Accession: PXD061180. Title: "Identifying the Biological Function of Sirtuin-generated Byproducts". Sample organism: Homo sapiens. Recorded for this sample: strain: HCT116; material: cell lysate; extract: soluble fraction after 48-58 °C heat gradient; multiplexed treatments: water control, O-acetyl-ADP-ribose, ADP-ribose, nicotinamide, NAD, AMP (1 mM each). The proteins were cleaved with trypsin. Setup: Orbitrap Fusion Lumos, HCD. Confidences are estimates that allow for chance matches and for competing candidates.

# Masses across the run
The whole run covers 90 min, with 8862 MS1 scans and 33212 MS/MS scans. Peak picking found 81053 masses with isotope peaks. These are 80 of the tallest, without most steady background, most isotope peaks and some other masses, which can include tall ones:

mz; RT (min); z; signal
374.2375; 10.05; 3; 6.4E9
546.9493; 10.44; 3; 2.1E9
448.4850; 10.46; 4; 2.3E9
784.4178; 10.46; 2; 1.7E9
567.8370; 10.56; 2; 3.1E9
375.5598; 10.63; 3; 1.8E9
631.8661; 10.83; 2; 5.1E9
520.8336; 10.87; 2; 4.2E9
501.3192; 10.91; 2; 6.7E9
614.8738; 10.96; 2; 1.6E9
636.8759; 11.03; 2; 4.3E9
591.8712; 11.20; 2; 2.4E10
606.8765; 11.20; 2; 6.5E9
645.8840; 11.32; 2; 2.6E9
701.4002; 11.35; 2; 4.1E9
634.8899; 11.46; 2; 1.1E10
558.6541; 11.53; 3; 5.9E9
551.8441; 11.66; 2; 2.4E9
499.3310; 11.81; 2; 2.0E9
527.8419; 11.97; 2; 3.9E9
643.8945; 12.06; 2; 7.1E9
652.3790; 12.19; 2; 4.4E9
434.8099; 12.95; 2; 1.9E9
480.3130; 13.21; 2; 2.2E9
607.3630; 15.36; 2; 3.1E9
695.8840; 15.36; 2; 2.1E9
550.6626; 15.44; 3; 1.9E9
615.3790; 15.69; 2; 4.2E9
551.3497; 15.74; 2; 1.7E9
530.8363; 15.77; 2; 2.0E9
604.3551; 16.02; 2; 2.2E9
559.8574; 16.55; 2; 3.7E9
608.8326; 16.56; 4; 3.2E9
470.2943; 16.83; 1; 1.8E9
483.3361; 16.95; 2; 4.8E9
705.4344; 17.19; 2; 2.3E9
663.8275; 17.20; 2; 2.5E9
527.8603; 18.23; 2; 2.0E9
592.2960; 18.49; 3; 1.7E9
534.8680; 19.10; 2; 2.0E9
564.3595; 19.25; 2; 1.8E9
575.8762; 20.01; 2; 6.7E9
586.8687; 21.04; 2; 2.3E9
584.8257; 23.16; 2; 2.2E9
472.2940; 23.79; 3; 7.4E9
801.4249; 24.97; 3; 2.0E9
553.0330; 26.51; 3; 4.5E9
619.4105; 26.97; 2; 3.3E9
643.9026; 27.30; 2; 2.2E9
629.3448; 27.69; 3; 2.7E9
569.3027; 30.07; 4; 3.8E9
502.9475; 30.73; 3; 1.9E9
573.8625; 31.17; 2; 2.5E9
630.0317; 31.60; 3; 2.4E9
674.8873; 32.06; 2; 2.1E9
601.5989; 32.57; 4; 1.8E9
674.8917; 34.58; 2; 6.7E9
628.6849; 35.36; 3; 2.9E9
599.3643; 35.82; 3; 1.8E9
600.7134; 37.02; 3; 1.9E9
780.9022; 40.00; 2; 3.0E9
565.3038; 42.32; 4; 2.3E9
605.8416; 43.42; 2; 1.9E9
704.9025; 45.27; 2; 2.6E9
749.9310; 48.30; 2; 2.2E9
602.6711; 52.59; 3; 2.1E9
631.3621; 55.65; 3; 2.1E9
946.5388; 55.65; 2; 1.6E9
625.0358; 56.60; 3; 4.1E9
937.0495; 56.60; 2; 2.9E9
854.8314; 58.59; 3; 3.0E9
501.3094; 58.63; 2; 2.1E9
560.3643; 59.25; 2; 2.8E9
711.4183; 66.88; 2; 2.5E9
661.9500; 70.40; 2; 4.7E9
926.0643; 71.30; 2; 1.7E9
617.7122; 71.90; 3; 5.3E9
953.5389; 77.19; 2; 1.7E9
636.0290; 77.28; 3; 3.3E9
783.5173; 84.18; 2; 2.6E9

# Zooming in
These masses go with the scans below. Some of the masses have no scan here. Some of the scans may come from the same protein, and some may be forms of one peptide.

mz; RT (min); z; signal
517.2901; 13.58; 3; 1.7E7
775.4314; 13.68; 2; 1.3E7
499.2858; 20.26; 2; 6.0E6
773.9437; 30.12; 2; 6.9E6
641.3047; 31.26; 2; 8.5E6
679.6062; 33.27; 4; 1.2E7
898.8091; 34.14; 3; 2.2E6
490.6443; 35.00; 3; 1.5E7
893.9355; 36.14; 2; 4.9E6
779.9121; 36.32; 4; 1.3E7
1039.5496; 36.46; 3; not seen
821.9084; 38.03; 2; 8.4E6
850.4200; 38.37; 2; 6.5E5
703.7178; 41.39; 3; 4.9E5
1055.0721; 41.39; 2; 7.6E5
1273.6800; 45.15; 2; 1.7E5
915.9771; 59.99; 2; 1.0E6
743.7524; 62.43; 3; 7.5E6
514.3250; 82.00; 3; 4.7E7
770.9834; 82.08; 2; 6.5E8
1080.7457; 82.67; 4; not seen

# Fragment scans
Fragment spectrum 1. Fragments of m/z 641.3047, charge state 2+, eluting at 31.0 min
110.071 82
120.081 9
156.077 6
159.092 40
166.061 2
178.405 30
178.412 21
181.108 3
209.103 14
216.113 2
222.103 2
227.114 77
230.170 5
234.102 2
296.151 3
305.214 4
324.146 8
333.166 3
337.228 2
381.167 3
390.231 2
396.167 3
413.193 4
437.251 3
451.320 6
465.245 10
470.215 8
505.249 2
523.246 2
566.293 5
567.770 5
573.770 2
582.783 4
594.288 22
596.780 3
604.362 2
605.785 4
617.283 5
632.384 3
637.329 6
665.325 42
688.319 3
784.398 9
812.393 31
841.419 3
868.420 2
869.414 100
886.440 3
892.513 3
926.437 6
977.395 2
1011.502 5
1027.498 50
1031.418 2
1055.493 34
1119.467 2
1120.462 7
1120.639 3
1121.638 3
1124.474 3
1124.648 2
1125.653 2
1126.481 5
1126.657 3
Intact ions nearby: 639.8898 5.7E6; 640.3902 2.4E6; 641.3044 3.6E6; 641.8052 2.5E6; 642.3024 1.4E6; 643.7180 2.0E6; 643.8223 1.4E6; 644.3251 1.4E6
Likeliest peptide: [TMTpro]-C[Carbamidomethyl]EAFGWHA (confidence 99%)
What each peak is: 227.114 = y2 | 413.193 = y3 | 470.215 = y4 | 617.283 = y5 | 688.319 = y6 | 465.245 = b1 | 594.288 = b2 | 665.325 = b3 | 812.393 = b4 | 869.414 = b5 | 1055.493 = b6 | 596.780 = b7(2+) | 209.103 = y2-H2O | 437.251 = a1 | 566.293 = a2 | 637.329 = a3 | 784.398 = a4 | 841.419 = a5 | 1027.498 = a6 | 296.151 = internal WH-CO | 324.146 = internal WH | 381.167 = internal GWH | 110.071 = immonium H | 120.081 = immonium F | 159.092 = immonium W | 305.214 = tag ion

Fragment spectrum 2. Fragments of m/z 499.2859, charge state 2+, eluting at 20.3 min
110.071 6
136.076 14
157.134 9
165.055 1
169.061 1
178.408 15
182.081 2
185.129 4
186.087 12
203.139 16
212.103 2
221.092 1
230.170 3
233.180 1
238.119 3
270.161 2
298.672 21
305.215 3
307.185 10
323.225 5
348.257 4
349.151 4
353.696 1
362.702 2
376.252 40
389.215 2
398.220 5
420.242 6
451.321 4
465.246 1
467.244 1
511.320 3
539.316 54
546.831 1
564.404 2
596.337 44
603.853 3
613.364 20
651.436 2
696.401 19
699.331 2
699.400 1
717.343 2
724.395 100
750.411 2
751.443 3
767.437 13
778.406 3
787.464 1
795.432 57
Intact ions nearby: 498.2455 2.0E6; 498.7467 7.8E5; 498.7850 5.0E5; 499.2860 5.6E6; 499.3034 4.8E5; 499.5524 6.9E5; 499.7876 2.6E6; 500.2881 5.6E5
Likeliest peptide: [TMTpro]-AYGQALA (confidence 95%)
What each peak is: 203.139 = y2 | 376.252 = b1 | 539.316 = b2 | 596.337 = b3 | 724.395 = b4 | 795.432 = b5 | 185.129 = y2-H2O | 778.406 = b5-NH3 | 348.257 = a1 | 511.320 = a2 | 696.401 = a4 | 767.437 = a5 | 186.087 = internal GQ | 221.092 = internal YG | 349.151 = internal YGQ | 136.076 = immonium Y | 305.215 = tag ion

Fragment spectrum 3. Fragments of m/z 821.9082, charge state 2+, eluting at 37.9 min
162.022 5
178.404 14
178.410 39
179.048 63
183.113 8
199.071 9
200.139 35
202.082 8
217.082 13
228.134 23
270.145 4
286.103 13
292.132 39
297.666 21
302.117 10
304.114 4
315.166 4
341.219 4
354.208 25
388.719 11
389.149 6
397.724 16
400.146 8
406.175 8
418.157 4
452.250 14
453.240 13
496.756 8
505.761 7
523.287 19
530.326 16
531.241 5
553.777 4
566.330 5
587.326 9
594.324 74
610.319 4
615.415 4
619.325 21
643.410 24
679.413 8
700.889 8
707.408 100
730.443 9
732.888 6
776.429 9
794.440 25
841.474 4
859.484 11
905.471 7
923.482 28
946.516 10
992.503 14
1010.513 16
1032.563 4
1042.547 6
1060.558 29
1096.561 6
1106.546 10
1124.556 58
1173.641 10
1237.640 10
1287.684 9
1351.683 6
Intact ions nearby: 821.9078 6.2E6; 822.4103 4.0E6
Likeliest peptide: [TMTpro]-M[Oxidation]AAISESNINLC[Carbamidomethyl] (confidence 99%)
What each peak is: 179.048 = y1 | 292.132 = y2 | 406.175 = y3 | 452.250 = b1 | 523.287 = b2 | 594.324 = b3 | 707.408 = b4 | 794.440 = b5 | 923.482 = b6 | 1010.513 = b7 | 1124.556 = b8 | 1237.640 = b9 | 1351.683 = b10 | 389.149 = y3-NH3 | 530.326 = b3-CH4SO | 643.410 = b4-CH4SO | 730.443 = b5-CH4SO | 776.429 = b5-H2O | 859.484 = b6-CH4SO | 905.471 = b6-H2O | 946.516 = b7-CH4SO | 992.503 = b7-H2O | 1060.558 = b8-CH4SO | 1106.546 = b8-H2O | 1173.641 = b9-CH4SO | 1287.684 = b10-CH4SO | 566.330 = a3 | 679.413 = a4 | 1096.561 = a8 | 199.071 = internal SE-H2O | 200.139 = internal NI-CO | 202.082 = internal SN | 217.082 = internal SE | 228.134 = internal NI | 286.103 = internal SES-H2O | 304.114 = internal SES | 315.166 = internal SNI | 341.219 = internal INL | 418.157 = internal SESN

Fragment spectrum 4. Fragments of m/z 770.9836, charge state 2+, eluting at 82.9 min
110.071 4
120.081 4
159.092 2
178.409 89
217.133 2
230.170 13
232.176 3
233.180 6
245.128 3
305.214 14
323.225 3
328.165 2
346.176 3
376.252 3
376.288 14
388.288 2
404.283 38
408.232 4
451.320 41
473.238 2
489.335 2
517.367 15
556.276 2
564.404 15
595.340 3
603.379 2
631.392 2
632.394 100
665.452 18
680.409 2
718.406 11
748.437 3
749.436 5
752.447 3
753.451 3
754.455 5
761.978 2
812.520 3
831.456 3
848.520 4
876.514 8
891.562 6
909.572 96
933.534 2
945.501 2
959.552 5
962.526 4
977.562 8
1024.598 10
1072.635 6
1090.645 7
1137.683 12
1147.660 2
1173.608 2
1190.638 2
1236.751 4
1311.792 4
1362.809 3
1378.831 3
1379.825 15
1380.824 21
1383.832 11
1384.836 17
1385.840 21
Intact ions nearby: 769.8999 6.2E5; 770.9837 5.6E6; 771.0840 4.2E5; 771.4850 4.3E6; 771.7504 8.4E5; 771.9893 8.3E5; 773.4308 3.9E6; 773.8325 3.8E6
Likeliest peptide: [TMTpro]-VLDPFTIK[TMTpro] (confidence 90%); alternatively [TMTpro]-VIDPFTIK[TMTpro] (confidence 5%)
These differ only by I and L, which have the same mass.
What each peak is for the first candidate: 451.320 = y1 | 564.404 = y2 | 665.452 = y3 | 812.520 = y4 | 909.572 = y5 | 1024.598 = y6 | 1137.683 = y7 | 404.283 = b1 | 517.367 = b2 | 632.394 = b3 | 876.514 = b5 | 977.562 = b6 | 1090.645 = b7 | 891.562 = y5-H2O | 959.552 = b6-H2O | 1072.635 = b7-H2O | 376.288 = a1 | 848.520 = a5 | 761.978 = p-H2O(2+) | 217.133 = internal PF-CO | 245.128 = internal PF | 328.165 = internal PFT-H2O | 346.176 = internal PFT | 473.238 = internal LDPF | 120.081 = immonium F | 305.214 = tag ion

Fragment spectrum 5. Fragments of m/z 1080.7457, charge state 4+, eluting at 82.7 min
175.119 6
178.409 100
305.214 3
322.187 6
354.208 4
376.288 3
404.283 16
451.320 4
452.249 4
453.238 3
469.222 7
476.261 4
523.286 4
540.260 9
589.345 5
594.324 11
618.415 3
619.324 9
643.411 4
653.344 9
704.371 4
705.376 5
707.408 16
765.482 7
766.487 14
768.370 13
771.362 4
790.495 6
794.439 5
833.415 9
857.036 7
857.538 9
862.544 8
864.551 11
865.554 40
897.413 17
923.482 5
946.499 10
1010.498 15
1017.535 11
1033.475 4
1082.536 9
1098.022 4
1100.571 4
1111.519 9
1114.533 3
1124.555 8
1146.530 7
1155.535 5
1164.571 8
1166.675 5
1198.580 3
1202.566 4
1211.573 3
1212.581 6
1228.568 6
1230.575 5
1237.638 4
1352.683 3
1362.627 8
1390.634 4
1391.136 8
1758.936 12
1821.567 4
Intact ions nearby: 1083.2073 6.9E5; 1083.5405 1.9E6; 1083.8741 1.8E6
Likeliest peptide: [TMTpro]-M[Oxidation]AAISESNINLC[Carbamidomethyl]GSHC[Carbamidomethyl]GVSIGEDGPSQMALEDLAM[Dioxidation]FR (confidence 20%); alternatively [TMTpro]-M[Oxidation]AAISESNINLC[Carbamidomethyl]GSHC[Carbamidomethyl]GVSIGEDGPSQM[Dioxidation]ALEDLAMFR (confidence 15%)
The fragments leave the site open.
What each peak is for the first candidate: 175.119 = y1 | 322.187 = y2 | 1228.568 = y10 | 452.249 = b1 | 523.286 = b2 | 594.324 = b3 | 707.408 = b4 | 794.439 = b5 | 923.482 = b6 | 1124.555 = b8 | 1237.638 = b9 | 1033.475 = b16(2+) | 1111.519 = b18(2+) | 1211.573 = b20(2+) | 1390.634 = b24(2+) | 540.260 = y9-H2O(2+) | 643.411 = b4-CH4SO | 1146.530 = b19-NH3(2+) | 1202.566 = b20-H2O(2+) | 305.214 = tag ion | 1391.136 = b24(2+) iso1

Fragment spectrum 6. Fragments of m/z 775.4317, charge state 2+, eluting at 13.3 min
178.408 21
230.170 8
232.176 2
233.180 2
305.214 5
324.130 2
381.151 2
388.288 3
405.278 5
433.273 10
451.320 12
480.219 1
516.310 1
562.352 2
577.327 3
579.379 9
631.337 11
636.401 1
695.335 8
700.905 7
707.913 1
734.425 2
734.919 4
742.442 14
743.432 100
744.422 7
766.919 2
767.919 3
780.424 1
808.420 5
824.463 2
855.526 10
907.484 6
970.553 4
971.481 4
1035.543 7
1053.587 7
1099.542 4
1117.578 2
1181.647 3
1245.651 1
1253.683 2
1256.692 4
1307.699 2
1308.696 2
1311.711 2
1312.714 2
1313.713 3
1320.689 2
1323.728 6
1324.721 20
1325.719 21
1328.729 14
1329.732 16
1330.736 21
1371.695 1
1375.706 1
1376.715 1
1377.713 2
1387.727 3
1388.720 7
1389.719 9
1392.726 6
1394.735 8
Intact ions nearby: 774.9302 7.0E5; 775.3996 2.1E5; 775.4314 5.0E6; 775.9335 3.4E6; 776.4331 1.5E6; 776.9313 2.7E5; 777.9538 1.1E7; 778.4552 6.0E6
Likeliest peptide: [TMTpro]-QM[Oxidation]DIYQK[TMTpro] (confidence 99%)
What each peak is: 451.320 = y1 | 579.379 = y2 | 742.442 = y3 | 855.526 = y4 | 970.553 = y5 | 1117.578 = y6 | 433.273 = b1 | 695.335 = b3 | 808.420 = b4 | 971.481 = b5 | 1099.542 = b6 | 562.352 = y2-NH3 | 1053.587 = y6-CH4SO | 516.310 = b2-CH4SO | 631.337 = b3-CH4SO | 744.422 = b4-CH4SO | 907.484 = b5-CH4SO | 1035.543 = b6-CH4SO | 405.278 = a1 | 780.424 = a4 | 743.432 = p-CH4SO(2+) | 766.919 = p-NH3(2+) | 305.214 = tag ion

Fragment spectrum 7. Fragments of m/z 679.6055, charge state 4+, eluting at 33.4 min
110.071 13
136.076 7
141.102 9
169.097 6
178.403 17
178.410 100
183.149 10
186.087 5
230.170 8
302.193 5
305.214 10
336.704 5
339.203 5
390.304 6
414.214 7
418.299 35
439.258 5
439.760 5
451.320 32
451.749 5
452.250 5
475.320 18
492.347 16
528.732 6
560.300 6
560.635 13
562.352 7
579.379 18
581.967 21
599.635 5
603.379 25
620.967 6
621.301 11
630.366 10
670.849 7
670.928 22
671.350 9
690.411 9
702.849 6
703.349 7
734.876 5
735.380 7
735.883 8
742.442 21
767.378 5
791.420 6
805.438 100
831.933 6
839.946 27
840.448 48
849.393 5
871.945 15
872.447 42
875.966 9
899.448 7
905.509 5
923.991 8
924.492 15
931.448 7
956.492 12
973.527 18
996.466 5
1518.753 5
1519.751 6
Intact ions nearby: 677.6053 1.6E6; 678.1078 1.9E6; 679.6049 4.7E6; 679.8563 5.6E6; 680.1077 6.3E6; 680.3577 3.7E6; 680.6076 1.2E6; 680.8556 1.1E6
Relative to scan 6, this peptide measures about 1165.54 Da heavier. Recurring here: that scan's y1, y2 and y3.
Likeliest peptide: [TMTpro]-LGQSDPAPLQHQM[Oxidation]DIYQK[TMTpro] plus a sodium ion in place of a proton (+21.982 Da), site not determined (confidence 90%)
What each peak is: 451.320 = y1 | 579.379 = y2 | 742.442 = y3 | 702.849 = y8(2+) | 871.945 = y11(2+) | 418.299 = b1 | 475.320 = b2 | 603.379 = b3 | 690.411 = b4 | 805.438 = b5 | 973.527 = b7 | 562.352 = y2-NH3 | 670.849 = y8-CH4SO(2+) | 839.946 = y11-CH4SO(2+) | 956.492 = b7-NH3 | 390.304 = a1 | 339.203 = internal PLQ | 110.071 = immonium H | 136.076 = immonium Y | 305.214 = tag ion | 671.350 = y8-CH4SO(2+) iso1 | 703.349 = y8(2+) iso1 | 840.448 = y11-CH4SO(2+) iso1

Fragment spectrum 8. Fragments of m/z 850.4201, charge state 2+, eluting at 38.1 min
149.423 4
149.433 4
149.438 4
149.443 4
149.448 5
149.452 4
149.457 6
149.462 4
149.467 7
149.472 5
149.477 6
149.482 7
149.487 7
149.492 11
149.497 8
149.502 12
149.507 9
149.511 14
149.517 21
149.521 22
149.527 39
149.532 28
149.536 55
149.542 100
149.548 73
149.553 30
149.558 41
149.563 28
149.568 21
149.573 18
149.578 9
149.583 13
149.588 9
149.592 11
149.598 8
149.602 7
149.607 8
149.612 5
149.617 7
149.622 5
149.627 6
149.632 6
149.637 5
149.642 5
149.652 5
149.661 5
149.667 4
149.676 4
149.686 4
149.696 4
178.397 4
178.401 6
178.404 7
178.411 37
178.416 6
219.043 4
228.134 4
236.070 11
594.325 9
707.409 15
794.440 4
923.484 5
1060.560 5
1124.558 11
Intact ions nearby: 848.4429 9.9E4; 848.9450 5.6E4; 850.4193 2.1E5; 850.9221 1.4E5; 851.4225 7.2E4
Against scan 3, the neutral mass is about 57.02 Da heavier. Shared peaks include scan 3's b3, b4, b5, b6 and b8. Moved by the same mass: scan 3's y1 to 236.070 (y2 here).
Likeliest peptide: [TMTpro]-M[Oxidation]AAISESNINLC[Carbamidomethyl]G (confidence 75%)
What each peak is: 236.070 = y2 | 594.325 = b3 | 707.409 = b4 | 794.440 = b5 | 923.484 = b6 | 1124.558 = b8 | 1060.560 = b8-CH4SO

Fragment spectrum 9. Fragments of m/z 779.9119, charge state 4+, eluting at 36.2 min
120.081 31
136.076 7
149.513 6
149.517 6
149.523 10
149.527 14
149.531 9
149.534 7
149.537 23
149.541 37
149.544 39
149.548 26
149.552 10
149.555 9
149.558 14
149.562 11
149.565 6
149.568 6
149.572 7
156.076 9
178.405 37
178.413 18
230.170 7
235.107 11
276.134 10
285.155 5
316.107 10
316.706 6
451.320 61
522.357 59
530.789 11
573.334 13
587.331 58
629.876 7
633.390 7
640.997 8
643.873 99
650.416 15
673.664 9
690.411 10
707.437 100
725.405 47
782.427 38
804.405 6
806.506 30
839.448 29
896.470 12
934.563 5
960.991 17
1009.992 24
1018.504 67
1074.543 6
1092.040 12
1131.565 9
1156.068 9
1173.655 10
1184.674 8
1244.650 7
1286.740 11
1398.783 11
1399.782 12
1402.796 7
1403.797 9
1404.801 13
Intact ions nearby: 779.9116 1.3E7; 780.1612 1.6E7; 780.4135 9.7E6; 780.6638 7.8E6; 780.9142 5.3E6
Likeliest peptide: [TMTpro]-TSRPENAIIYNNNEDFQVGQAK[TMTpro] (confidence 99%)
What each peak is: 451.320 = y1 | 522.357 = y2 | 650.416 = y3 | 707.437 = y4 | 806.506 = y5 | 934.563 = y6 | 530.789 = b7(2+) | 1173.655 = b8 | 587.331 = b8(2+) | 1286.740 = b9 | 643.873 = b9(2+) | 725.405 = b10(2+) | 782.427 = b11(2+) | 839.448 = b12(2+) | 896.470 = b13(2+) | 960.991 = b14(2+) | 1018.504 = b15(2+) | 1092.040 = b16(2+) | 1156.068 = b17(2+) | 633.390 = y3-NH3 | 690.411 = y4-NH3 | 1009.992 = b15-NH3(2+) | 276.134 = internal FQ | 285.155 = internal QVG | 120.081 = immonium F | 136.076 = immonium Y

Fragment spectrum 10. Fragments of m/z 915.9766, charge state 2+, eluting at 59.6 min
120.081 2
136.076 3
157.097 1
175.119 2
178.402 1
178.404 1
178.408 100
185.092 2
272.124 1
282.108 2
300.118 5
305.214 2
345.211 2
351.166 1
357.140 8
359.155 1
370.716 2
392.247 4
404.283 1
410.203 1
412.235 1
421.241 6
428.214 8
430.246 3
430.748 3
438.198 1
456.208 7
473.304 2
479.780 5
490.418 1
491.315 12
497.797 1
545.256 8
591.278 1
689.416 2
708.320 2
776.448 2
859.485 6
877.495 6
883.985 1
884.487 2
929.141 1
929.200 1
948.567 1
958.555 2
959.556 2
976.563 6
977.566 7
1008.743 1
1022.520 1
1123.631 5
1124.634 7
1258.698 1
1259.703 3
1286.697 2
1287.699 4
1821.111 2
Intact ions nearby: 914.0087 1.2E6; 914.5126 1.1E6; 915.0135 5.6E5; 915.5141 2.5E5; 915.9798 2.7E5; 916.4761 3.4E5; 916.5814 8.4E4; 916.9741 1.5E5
Likeliest peptide: [TMTpro]-SVPTSTVFYPSDGVA (confidence 99%)
What each peak is: 545.256 = y6 | 708.320 = y7 | 392.247 = b1 | 491.315 = b2 | 689.416 = b4 | 776.448 = b5 | 877.495 = b6 | 976.563 = b7 | 1123.631 = b8 | 1286.697 = b9 | 473.304 = b2-H2O | 859.485 = b6-H2O | 958.555 = b7-H2O | 948.567 = a7 | 1258.698 = a9 | 272.124 = internal DGV | 282.108 = internal PSD-H2O | 300.118 = internal PSD | 357.140 = internal PSDG | 359.155 = internal SDGV | 456.208 = internal PSDGV | 120.081 = immonium F | 136.076 = immonium Y | 305.214 = tag ion | 959.556 = b7-H2O iso1 | 977.566 = b7 iso1 | 1124.634 = b8 iso1

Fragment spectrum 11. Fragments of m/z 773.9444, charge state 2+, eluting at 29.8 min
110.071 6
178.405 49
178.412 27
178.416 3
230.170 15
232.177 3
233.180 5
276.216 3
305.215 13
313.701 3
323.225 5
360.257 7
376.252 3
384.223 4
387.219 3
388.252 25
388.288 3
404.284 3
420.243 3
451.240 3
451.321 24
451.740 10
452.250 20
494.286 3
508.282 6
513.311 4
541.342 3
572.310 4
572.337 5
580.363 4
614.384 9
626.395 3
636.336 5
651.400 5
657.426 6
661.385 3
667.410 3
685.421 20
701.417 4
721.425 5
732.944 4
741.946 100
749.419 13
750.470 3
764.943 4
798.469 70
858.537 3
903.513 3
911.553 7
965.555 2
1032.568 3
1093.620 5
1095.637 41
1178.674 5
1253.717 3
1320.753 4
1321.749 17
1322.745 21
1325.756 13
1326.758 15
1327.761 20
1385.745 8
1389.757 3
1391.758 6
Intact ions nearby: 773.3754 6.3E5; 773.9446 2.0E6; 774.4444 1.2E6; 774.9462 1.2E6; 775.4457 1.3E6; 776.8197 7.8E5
Likeliest peptide: [TMTpro]-M[Oxidation]PSLPSYK[TMTpro] (confidence 99%)
What each peak is: 451.321 = y1 | 614.384 = y2 | 701.417 = y3 | 798.469 = y4 | 911.553 = y5 | 1095.637 = y7 | 452.250 = b1 | 636.336 = b3 | 749.419 = b4 | 572.337 = b3-CH4SO | 685.421 = b4-CH4SO | 1032.568 = b7-CH4SO | 721.425 = a4 | 741.946 = p-CH4SO(2+) | 764.943 = p-H2O(2+) | 305.215 = tag ion
Looks chimeric with: [TMTpro]-AHLM[Oxidation]EIQVNGGTVAEK[TMTpro] (3+), giving 513.311 = b2 | 580.363 = y2 | 626.395 = b3 | 651.400 = y3 | 750.470 = y4 | 965.555 = y7 | 1178.674 = y9

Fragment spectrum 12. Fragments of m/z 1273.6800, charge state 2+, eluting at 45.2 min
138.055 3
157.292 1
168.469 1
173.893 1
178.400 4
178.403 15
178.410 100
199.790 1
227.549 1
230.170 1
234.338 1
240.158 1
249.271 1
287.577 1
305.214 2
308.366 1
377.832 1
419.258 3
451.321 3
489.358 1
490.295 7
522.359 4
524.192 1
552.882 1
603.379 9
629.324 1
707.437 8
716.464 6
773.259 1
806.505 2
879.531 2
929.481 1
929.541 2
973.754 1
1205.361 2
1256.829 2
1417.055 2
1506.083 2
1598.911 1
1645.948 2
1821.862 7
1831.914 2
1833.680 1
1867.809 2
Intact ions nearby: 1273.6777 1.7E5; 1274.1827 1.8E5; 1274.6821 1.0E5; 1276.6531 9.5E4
Against scan 9, this peptide measures about 570.27 Da lighter. Shared peaks include that scan's y1, y2, y4 and y5. Shifted by that mass: scan 9's b8 to 603.379 (b3 here), b9 to 716.464 (b4 here).
Likeliest peptide: [TMTpro]-NAIIYNNNEDFQVGQAK[TMTpro] (confidence 99%)
What each peak is: 451.321 = y1 | 522.359 = y2 | 707.437 = y4 | 806.505 = y5 | 419.258 = b1 | 490.295 = b2 | 603.379 = b3 | 716.464 = b4 | 879.531 = b5 | 305.214 = tag ion

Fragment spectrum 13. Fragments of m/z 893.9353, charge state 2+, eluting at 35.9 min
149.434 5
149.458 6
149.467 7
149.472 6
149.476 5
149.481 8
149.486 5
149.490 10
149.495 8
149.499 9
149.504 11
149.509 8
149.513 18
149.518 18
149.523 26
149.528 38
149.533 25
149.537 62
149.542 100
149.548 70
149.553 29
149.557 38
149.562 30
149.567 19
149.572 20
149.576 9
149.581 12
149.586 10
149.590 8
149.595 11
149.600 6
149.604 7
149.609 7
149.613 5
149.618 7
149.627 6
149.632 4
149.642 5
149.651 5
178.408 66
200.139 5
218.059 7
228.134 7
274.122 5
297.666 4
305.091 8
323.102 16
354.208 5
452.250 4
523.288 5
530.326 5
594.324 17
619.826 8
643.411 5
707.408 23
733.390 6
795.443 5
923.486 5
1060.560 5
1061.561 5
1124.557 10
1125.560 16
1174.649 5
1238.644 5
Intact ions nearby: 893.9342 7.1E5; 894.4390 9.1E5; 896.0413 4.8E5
Compared with scan 3, this peptide measures about 144.05 Da heavier. Recurring here: that scan's b1, b2, b3, b4, b6 and b8. Shifted by that mass: that scan's y1 to 323.102 (y3 here).
Likeliest peptide: [TMTpro]-M[Oxidation]AAISESNINLC[Carbamidomethyl]GS (confidence 85%)
What each peak is: 323.102 = y3 | 452.250 = b1 | 523.288 = b2 | 594.324 = b3 | 707.408 = b4 | 923.486 = b6 | 1124.557 = b8 | 305.091 = y3-H2O | 530.326 = b3-CH4SO | 643.411 = b4-CH4SO | 1060.560 = b8-CH4SO | 1061.561 = b8-CH4SO iso1

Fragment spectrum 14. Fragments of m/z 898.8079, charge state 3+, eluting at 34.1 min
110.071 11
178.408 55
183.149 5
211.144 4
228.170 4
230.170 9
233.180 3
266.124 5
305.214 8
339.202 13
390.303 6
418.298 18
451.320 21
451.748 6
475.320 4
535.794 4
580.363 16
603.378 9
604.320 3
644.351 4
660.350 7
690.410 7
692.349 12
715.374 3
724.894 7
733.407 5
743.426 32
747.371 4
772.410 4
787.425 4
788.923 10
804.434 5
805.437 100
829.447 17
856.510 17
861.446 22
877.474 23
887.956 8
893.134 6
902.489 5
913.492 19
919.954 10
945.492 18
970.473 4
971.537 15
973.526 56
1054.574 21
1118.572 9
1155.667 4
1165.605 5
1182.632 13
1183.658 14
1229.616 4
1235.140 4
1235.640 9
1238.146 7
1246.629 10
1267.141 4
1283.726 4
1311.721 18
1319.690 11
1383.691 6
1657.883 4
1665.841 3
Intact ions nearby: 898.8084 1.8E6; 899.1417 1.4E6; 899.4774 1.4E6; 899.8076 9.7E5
Relative to scan 7, the neutral mass is about 20.99 Da lighter. Recurring here: that scan's b1, b2, b3, b4, b5, b7 and y1. Shifted by that mass, divided by the ion's charge: scan 7's y8(2+) to 692.349, y11(2+) to 861.446.
Likeliest peptide: [TMTpro]-LGQSDPAPLQHQM[Oxidation]DIYQ[Deamidated]K[TMTpro] (confidence 99%)
What each peak is: 451.320 = y1 | 580.363 = y2 | 743.426 = y3 | 856.510 = y4 | 971.537 = y5 | 1118.572 = y6 | 1246.629 = y7 | 1383.691 = y8 | 692.349 = y8(2+) | 861.446 = y11(2+) | 945.492 = y13(2+) | 418.298 = b1 | 475.320 = b2 | 603.378 = b3 | 690.410 = b4 | 805.437 = b5 | 902.489 = b6 | 973.526 = b7 | 1183.658 = b9 | 1311.721 = b10 | 724.894 = b11(2+) | 788.923 = b12(2+) | 919.954 = b14(2+) | 1054.574 = y6-CH4SO | 1182.632 = y7-CH4SO | 1319.690 = y8-CH4SO | 660.350 = y8-CH4SO(2+) | 747.371 = y9-H2O(2+) | 1657.883 = y11-CH4SO | 829.447 = y11-CH4SO(2+) | 887.956 = y12-H2O(2+) | 913.492 = y13-CH4SO(2+) | 787.425 = b5-H2O | 390.303 = a1 | 1155.667 = a9 | 1283.726 = a10 | 877.474 = p-CH4SO(3+) | 893.134 = p-NH3(3+) | 183.149 = internal PL-CO | 211.144 = internal PL | 266.124 = internal QH | 339.202 = internal PLQ | 604.320 = internal PLQHQ | 644.351 = internal PAPLQH | 110.071 = immonium H | 305.214 = tag ion

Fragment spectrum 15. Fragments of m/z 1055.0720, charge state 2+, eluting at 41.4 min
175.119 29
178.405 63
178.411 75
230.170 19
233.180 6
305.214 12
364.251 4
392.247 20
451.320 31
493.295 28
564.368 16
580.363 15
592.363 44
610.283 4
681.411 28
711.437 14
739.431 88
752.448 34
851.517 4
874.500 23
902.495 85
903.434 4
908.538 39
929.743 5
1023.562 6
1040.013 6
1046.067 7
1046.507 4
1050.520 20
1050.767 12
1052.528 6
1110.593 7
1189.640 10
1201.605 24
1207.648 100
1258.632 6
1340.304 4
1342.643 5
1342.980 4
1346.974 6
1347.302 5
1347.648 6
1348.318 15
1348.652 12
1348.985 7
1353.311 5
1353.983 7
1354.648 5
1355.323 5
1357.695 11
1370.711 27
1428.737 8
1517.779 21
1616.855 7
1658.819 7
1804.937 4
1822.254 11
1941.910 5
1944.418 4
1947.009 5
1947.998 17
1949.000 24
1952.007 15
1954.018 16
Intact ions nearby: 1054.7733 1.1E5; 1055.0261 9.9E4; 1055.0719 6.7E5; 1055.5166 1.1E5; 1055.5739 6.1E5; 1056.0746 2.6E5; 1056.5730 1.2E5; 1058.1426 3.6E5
Likeliest peptide: [TMTpro]-STVFYPSDGVATEK[TMTpro] (confidence 99%)
What each peak is: 451.320 = y1 | 580.363 = y2 | 681.411 = y3 | 752.448 = y4 | 851.517 = y5 | 908.538 = y6 | 1023.562 = y7 | 1110.593 = y8 | 1207.648 = y9 | 1370.711 = y10 | 1517.779 = y11 | 1616.855 = y12 | 392.247 = b1 | 493.295 = b2 | 592.363 = b3 | 739.431 = b4 | 902.495 = b5 | 1201.605 = b8 | 1258.632 = b9 | 1357.695 = b10 | 1428.737 = b11 | 1658.819 = b13 | 1189.640 = y9-H2O | 364.251 = a1 | 564.368 = a3 | 711.437 = a4 | 874.500 = a5 | 1046.067 = p-H2O(2+) | 305.214 = tag ion

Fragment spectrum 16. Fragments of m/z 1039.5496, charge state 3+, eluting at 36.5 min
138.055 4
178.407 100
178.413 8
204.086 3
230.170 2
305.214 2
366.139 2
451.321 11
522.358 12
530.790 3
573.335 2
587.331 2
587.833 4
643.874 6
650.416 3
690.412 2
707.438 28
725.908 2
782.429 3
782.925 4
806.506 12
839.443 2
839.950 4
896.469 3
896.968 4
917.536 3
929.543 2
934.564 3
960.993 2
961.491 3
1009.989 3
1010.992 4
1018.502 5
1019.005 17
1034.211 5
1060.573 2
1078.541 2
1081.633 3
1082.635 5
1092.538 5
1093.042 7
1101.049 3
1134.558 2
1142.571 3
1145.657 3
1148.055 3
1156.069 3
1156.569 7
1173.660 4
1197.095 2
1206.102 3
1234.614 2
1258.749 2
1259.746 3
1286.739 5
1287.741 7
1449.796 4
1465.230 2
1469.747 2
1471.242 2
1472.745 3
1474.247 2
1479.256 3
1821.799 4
The same neutral mass as scan 9, in a different charge state and at about the same time. Recurring here: that scan's b15(2+), b17(2+), y1, y2, y3, y4, y5 and y6.
Likeliest peptide: [TMTpro]-TSRPENAIIYNNNEDFQVGQAK[TMTpro] (confidence 99%)
What each peak is: 451.321 = y1 | 522.358 = y2 | 650.416 = y3 | 707.438 = y4 | 806.506 = y5 | 934.564 = y6 | 1081.633 = y7 | 1234.614 = y19(2+) | 1060.573 = b7 | 530.790 = b7(2+) | 1173.660 = b8 | 587.331 = b8(2+) | 1286.739 = b9 | 643.874 = b9(2+) | 1449.796 = b10 | 782.429 = b11(2+) | 839.443 = b12(2+) | 896.469 = b13(2+) | 960.993 = b14(2+) | 1018.502 = b15(2+) | 1156.069 = b17(2+) | 690.412 = y4-NH3 | 917.536 = y6-NH3 | 1009.989 = b15-NH3(2+) | 1197.095 = b18-NH3(2+) | 1145.657 = a8 | 1258.749 = a9 | 305.214 = tag ion | 782.925 = b11(2+) iso1 | 896.968 = b13(2+) iso1 | 961.491 = b14(2+) iso1 | 1259.746 = a9 iso1 | 1287.741 = b9 iso1

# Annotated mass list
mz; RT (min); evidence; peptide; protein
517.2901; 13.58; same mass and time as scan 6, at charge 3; [TMTpro]-QM[Oxidation]DIYQK[TMTpro]; TKT
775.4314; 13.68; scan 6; [TMTpro]-QM[Oxidation]DIYQK[TMTpro]; TKT
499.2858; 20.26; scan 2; [TMTpro]-AYGQALA; TKT
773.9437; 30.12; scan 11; [TMTpro]-M[Oxidation]PSLPSYK[TMTpro]; TKT
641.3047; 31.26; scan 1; [TMTpro]-C[Carbamidomethyl]EAFGWHA; TKT
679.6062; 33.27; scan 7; [TMTpro]-LGQSDPAPLQHQM[Oxidation]DIYQK[TMTpro] with a sodium ion in place of a proton (+21.982 Da); the site is not settled; TKT
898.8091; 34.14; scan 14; [TMTpro]-LGQSDPAPLQHQM[Oxidation]DIYQ[Deamidated]K[TMTpro]; TKT
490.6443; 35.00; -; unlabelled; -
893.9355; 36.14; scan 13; [TMTpro]-M[Oxidation]AAISESNINLC[Carbamidomethyl]GS; TKT
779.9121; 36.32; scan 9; [TMTpro]-TSRPENAIIYNNNEDFQVGQAK[TMTpro]; TKT
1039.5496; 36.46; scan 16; [TMTpro]-TSRPENAIIYNNNEDFQVGQAK[TMTpro]; TKT
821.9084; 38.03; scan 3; [TMTpro]-M[Oxidation]AAISESNINLC[Carbamidomethyl]; TKT
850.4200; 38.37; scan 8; [TMTpro]-M[Oxidation]AAISESNINLC[Carbamidomethyl]G (uncertain); TKT, if the peptide is right
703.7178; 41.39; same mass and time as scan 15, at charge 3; [TMTpro]-STVFYPSDGVATEK[TMTpro]; TKT
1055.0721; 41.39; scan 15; [TMTpro]-STVFYPSDGVATEK[TMTpro]; TKT
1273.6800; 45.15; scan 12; [TMTpro]-NAIIYNNNEDFQVGQAK[TMTpro]; TKT
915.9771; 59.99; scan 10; [TMTpro]-SVPTSTVFYPSDGVA; TKT
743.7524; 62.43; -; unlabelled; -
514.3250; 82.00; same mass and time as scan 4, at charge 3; [TMTpro]-VLDPFTIK[TMTpro]; TKT (or a close relative)
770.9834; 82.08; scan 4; [TMTpro]-VLDPFTIK[TMTpro]; TKT (or a close relative)
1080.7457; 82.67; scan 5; [TMTpro]-M[Oxidation]AAISESNINLC[Carbamidomethyl]GSHC[Carbamidomethyl]GVSIGEDGPSQMALEDLAM[Dioxidation]FR (only a guess); TKT, if the peptide is right

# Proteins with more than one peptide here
- Scans 1, 2, 3, 4, 6, 7, 9, 10, 11, 12, 13, 14, 15 and 16: 12 peptides of Transketolase (TKT, P29401). These scans cover residues 187-204, 206-213, 303-310, 320-326, 402-415, 439-456, 472-493 and 531-538 of its 623 residues. 1 of the peptides could also come from a close relative. Scans 5 and 8 may belong here too.